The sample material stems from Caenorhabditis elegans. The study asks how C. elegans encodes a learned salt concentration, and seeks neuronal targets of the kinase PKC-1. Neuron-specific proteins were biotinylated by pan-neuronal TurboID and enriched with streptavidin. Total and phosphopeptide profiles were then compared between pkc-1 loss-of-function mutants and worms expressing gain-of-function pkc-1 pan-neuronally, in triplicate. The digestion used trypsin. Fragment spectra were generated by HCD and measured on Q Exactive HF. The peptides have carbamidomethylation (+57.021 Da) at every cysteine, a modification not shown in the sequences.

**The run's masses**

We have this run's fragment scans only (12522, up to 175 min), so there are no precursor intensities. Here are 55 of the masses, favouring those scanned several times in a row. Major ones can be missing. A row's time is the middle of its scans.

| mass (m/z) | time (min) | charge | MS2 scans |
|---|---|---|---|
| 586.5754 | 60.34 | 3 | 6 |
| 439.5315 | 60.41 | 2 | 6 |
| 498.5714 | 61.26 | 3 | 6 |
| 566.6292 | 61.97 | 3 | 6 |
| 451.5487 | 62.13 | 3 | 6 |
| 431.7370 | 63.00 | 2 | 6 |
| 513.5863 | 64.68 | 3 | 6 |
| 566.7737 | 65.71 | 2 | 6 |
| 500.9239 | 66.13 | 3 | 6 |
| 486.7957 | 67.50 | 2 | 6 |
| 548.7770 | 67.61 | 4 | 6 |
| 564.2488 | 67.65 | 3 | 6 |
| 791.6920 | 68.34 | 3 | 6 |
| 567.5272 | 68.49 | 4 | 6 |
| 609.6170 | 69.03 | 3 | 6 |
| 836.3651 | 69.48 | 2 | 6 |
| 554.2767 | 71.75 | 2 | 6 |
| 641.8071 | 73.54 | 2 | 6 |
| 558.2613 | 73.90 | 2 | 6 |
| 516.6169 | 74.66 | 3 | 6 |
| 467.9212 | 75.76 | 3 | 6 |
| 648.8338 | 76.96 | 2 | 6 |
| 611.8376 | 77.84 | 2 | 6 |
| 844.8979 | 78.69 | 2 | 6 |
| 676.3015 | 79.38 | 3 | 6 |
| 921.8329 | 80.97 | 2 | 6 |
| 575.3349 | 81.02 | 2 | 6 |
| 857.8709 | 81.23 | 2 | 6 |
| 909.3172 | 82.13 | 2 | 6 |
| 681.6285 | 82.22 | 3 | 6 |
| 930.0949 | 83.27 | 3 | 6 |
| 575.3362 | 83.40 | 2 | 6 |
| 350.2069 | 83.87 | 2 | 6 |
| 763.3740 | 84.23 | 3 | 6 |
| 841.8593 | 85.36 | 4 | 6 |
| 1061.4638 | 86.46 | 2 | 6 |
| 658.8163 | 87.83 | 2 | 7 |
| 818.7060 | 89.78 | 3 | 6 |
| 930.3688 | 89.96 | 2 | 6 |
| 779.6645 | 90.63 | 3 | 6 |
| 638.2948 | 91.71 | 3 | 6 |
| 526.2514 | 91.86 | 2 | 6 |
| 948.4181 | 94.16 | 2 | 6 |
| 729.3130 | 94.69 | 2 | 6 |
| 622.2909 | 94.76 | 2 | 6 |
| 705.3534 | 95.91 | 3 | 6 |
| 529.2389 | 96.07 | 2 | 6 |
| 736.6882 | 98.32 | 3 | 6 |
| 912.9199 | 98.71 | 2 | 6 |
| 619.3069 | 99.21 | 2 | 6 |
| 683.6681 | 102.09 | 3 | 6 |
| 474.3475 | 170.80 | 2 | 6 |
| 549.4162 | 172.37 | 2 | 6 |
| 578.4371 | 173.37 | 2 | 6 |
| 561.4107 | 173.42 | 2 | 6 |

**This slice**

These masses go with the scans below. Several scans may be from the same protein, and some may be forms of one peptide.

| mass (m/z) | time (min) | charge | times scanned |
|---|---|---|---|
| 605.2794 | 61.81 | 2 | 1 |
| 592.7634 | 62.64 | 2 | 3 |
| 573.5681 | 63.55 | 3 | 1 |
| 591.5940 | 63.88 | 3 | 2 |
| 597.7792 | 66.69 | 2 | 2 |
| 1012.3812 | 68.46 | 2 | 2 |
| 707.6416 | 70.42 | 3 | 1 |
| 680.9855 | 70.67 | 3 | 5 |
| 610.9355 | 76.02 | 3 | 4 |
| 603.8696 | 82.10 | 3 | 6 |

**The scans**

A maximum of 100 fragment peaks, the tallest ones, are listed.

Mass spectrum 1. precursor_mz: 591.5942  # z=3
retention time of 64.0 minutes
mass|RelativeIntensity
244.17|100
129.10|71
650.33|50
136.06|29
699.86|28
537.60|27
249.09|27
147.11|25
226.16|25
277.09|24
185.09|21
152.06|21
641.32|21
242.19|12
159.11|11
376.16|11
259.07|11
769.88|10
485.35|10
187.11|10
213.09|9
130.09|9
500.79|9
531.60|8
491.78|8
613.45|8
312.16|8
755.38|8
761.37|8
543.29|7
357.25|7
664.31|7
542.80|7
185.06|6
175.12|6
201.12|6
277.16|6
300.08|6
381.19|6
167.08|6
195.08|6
Ranked matches:
* M[Oxidation]EVDS[Phospho]DEEEKKLPK (99%)
From: HMG box domain-containing protein (hmg-20, Q9XVG8)
Peaks accounted for:
129.10  y(1)-H2O+
130.09  y(1)-NH3+
147.11  y(1)+
213.09  b(2)-CH4SO+
226.16  y(2)-H2O+
242.19  int KL
244.17  y(2)+
249.09  a(2)+
259.07  b(2)-H2O+
277.09  b(2)+
312.16  b(3)-CH4SO+
357.25  y(3)+
376.16  b(3)+
485.35  y(4)+
491.78  y(8)-H2O++
500.79  y(8)++
613.45  y(5)+
650.33  y(11)-H3PO4++
699.86  y(12)-H3PO4++

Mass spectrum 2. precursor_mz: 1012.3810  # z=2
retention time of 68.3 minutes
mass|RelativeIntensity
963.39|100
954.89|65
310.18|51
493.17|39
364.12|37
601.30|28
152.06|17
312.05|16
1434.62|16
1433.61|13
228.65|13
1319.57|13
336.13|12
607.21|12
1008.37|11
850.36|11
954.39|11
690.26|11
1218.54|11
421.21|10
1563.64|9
Ranked matches:
* [Acetyl]-S[Phospho]DHENTGENTSEYQYK (99%)
From: Probable rho GDP-dissociation inhibitor (rhi-1, Q20496)
Peaks accounted for:
310.18  y(2)+
364.12  b(3)-H3PO4+
421.21  y(3)-NH3+
493.17  b(4)-H3PO4+
601.30  y(4)+
607.21  b(5)-H3PO4+
850.36  y(14)++
963.39  precursor-H3PO4++
1008.37  b(9)-H3PO4+
1218.54  y(10)+
1319.57  y(11)+
1433.61  y(12)+
1434.62  y(12)+ M+1

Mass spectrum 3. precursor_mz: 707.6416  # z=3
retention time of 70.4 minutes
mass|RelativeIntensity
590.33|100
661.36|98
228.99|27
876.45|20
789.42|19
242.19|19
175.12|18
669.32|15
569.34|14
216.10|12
Ranked matches:
* IKS[Phospho]PVES[Phospho]PCSSQAGASSLR (70%)
* IKSPVES[Phospho]PCS[Phospho]SQAGASSLR (10%)
* IKS[Phospho]PVESPCS[Phospho]SQAGASSLR (5%)
From: Homeobox protein cut-like ceh-44 (ceh-44, Q9BL02)
Peaks accounted for (first sequence):
175.12  y(1)+
216.10  int SQ
242.19  b(2)+
590.33  y(6)+
661.36  y(7)+
789.42  y(8)+
876.45  y(9)+

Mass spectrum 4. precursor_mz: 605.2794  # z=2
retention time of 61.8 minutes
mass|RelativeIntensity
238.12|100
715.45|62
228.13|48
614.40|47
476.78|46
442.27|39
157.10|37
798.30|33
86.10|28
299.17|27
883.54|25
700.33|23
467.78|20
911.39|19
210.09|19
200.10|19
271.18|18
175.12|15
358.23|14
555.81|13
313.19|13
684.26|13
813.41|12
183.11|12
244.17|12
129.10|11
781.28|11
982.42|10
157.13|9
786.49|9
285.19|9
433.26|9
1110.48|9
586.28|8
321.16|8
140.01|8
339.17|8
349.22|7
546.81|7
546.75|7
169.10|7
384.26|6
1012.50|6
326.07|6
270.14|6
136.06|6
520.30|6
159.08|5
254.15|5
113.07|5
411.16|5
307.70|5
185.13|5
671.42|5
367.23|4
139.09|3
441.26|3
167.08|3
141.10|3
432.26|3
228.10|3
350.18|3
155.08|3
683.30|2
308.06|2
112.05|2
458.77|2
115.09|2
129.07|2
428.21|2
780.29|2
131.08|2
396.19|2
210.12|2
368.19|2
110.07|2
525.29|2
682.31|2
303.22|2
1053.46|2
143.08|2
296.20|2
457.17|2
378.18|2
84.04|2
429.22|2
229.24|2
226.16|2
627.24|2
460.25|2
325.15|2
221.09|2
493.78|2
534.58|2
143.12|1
Ranked matches:
* VGAAINGTDS[Phospho]PK (99%)
From: Heterogeneous nuclear ribonucleoprotein K homolog (hrpk-1, P91277)
Peaks accounted for:
86.10  imm. L/I
129.10  a(2)+
139.09  b(2)-H2O+
157.10  b(2)+
200.10  int GAA
210.12  b(3)-H2O+
226.16  y(2)-H2O+
228.13  b(3)+
244.17  y(2)+
271.18  a(4)+
299.17  b(4)+
313.19  y(3)-H3PO4+
411.16  y(3)+
428.21  y(4)-H3PO4+
586.28  y(6)-H3PO4+
627.24  y(5)+
684.26  y(6)+
700.33  y(7)-H3PO4+
780.29  y(7)-H2O+
781.28  y(7)-NH3+
798.30  y(7)+
813.41  y(8)-H3PO4+
911.39  y(8)+
982.42  y(9)+
1012.50  y(11)-H3PO4+
1053.46  y(10)+
1110.48  y(11)+

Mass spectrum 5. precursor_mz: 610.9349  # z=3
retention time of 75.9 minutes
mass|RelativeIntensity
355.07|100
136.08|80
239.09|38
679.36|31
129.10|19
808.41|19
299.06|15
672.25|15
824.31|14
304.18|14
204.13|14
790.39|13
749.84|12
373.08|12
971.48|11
Ranked matches:
* RFS[Phospho]SNSTYESSSLTGK (45%)
* RFSS[Phospho]NSTYESSSLTGK (25%)
* RFSSNS[Phospho]TYESSSLTGK (10%)
From: Homeobox protein cut-like ceh-44 (ceh-44, Q9BL02)
Peaks accounted for (first sequence):
129.10  y(1)-H2O+
136.08  imm. Y
204.13  y(2)+
304.18  b(2)+
672.25  b(5)+
679.36  y(7)+
790.39  y(8)-H2O+
808.41  y(8)+
971.48  y(9)+

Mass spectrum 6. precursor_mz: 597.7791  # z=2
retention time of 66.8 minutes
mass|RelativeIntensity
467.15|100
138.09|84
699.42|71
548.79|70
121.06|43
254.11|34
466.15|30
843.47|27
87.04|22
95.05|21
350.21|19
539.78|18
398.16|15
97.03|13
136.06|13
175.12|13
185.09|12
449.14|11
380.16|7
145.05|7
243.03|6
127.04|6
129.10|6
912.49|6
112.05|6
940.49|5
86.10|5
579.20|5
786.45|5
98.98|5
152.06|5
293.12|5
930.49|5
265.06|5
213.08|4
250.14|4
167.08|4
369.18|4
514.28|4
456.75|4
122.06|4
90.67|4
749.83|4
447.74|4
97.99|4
Ranked matches:
* S[Phospho]PSGSPGGTIVR (95%)
* SPS[Phospho]GSPGGTIVR (5%)
From: Germinal center kinase 1 (gck-1, H2L099)
Peaks accounted for (first sequence):
86.10  imm. L/I
167.08  b(2)-H3PO4+
175.12  y(1)+
254.11  b(3)-H3PO4+
265.06  b(2)+
350.21  y(7)++
398.16  b(5)-H3PO4+
456.75  y(10)-H2O++
514.28  y(11)++
548.79  precursor-H3PO4++
699.42  y(7)+
786.45  y(8)+
843.47  y(9)+
912.49  y(10)-H2O+
930.49  y(10)+

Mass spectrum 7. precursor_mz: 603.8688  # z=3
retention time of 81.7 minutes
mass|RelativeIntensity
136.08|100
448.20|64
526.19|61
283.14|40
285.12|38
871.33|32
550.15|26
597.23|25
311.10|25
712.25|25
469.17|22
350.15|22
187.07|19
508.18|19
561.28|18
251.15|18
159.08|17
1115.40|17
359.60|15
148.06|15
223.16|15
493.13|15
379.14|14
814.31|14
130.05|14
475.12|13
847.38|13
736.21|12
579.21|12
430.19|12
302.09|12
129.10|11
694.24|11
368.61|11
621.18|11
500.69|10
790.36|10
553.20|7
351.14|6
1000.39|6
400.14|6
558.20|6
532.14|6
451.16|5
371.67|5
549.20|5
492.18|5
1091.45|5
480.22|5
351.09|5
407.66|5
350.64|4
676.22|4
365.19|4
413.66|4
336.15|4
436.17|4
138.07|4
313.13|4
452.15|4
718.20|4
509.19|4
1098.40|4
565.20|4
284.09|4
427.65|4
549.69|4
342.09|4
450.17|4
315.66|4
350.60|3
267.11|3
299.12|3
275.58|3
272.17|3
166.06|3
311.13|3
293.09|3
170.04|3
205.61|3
Ranked matches: unassigned

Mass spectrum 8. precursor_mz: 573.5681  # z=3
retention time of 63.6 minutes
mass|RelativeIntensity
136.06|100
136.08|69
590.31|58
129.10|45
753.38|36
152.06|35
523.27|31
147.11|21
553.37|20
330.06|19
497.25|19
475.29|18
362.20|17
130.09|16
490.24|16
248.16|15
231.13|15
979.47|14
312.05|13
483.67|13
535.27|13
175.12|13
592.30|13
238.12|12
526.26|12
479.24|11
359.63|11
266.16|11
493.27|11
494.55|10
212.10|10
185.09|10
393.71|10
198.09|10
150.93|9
Ranked matches:
* KHS[Phospho]SDTDDYDLNTK (40%)
* KHSS[Phospho]DTDDYDLNTK (35%)
* KHSSDT[Phospho]DDYDLNTK (20%)
From: Homeobox protein cut-like ceh-44 (ceh-44, Q9BL02)
Peaks accounted for (first sequence):
129.10  y(1)-H2O+
130.09  y(1)-NH3+
136.08  imm. Y
147.11  y(1)+
248.16  y(2)+
266.16  b(2)+
359.63  b(6)-H2O++
362.20  y(3)+
475.29  y(4)+
483.67  b(8)++
590.31  y(5)+
753.38  y(6)+

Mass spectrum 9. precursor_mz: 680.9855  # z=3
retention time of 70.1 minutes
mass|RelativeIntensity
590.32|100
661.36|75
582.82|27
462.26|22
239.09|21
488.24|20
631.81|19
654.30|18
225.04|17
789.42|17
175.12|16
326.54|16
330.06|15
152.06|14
Ranked matches:
* IKS[Phospho]PVESPCSSQAGASSLR (50%)
* IKSPVES[Phospho]PCSSQAGASSLR (30%)
* IKSPVESPCS[Phospho]SQAGASSLR (5%)
From: Homeobox protein cut-like ceh-44 (ceh-44, Q9BL02)
Peaks accounted for (first sequence):
175.12  y(1)+
462.26  y(4)+
590.32  y(6)+
654.30  y(13)++
661.36  y(7)+
789.42  y(8)+

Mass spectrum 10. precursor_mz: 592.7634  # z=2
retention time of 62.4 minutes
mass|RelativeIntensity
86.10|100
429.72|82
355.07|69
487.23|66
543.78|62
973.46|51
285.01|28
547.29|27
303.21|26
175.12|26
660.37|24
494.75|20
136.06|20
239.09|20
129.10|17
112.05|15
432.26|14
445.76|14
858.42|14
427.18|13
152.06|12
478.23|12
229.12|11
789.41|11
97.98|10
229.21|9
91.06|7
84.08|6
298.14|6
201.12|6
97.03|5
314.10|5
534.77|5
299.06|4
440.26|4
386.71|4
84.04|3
Ranked matches:
* IDS[Phospho]EIDEKR (99%)
From: AMPK1_CBM domain-containing protein (CELE_F46H5.7, H2L049)
Peaks accounted for:
84.04  imm. E-H2O
84.08  imm. K-NH3
86.10  imm. L/I
175.12  y(1)+
201.12  a(2)+
229.12  b(2)+
298.14  b(3)-H3PO4+
303.21  y(2)+
427.18  b(4)-H3PO4+
429.72  y(7)-H3PO4++
432.26  y(3)+
487.23  y(8)-H3PO4++
543.78  precursor-H3PO4++
547.29  y(4)+
660.37  y(5)+
789.41  y(6)+
858.42  y(7)-H3PO4+
973.46  y(8)-H3PO4+

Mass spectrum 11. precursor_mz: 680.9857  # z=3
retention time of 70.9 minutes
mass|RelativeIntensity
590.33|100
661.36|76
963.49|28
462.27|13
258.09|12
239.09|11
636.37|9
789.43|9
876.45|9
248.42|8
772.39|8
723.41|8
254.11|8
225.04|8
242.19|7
Ranked matches:
* IKS[Phospho]PVESPCSSQAGASSLR (70%)
* IKSPVES[Phospho]PCSSQAGASSLR (30%)
From: Homeobox protein cut-like ceh-44 (ceh-44, Q9BL02)
Peaks accounted for (first sequence):
242.19  b(2)+
258.09  int PC
462.27  y(4)+
590.33  y(6)+
636.37  b(6)-H3PO4+
661.36  y(7)+
723.41  b(7)-H3PO4+
772.39  y(8)-NH3+
789.43  y(8)+
876.45  y(9)+
963.49  y(10)+

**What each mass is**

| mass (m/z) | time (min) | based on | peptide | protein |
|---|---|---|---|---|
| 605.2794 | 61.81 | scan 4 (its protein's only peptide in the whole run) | VGAAINGTDS[Phospho]PK | hrpk-1 (rests on one peptide) |
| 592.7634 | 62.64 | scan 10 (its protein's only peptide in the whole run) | IDS[Phospho]EIDEKR | AMPK1_CBM domain-containing protein (H2L049) (rests on one peptide) |
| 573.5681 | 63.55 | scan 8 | KHS[Phospho]SDTDDYDLNTK (site uncertain) | ceh-44 |
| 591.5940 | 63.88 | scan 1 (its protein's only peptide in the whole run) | M[Oxidation]EVDS[Phospho]DEEEKKLPK | hmg-20 (rests on one peptide) |
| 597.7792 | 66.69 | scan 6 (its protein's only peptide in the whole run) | S[Phospho]PSGSPGGTIVR (site uncertain) | gck-1 (rests on one peptide) |
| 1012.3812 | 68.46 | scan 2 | [Acetyl]-S[Phospho]DHENTGENTSEYQYK | rhi-1 |
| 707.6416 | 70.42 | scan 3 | IKS[Phospho]PVES[Phospho]PCSSQAGASSLR (site uncertain) | ceh-44 |
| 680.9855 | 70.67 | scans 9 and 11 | IKS[Phospho]PVESPCSSQAGASSLR (site uncertain) | ceh-44 |
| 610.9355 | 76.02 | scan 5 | RFS[Phospho]SNSTYESSSLTGK (site uncertain) | ceh-44 |
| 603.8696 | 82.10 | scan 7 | unassigned | - |

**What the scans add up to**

- Scans 3, 5, 8, 9 and 11: 3 peptides of Homeobox protein cut-like ceh-44 (ceh-44, Q9BL02). These scans cover residues 728-746, 794-809 and 1089-1102 of its 1273 residues.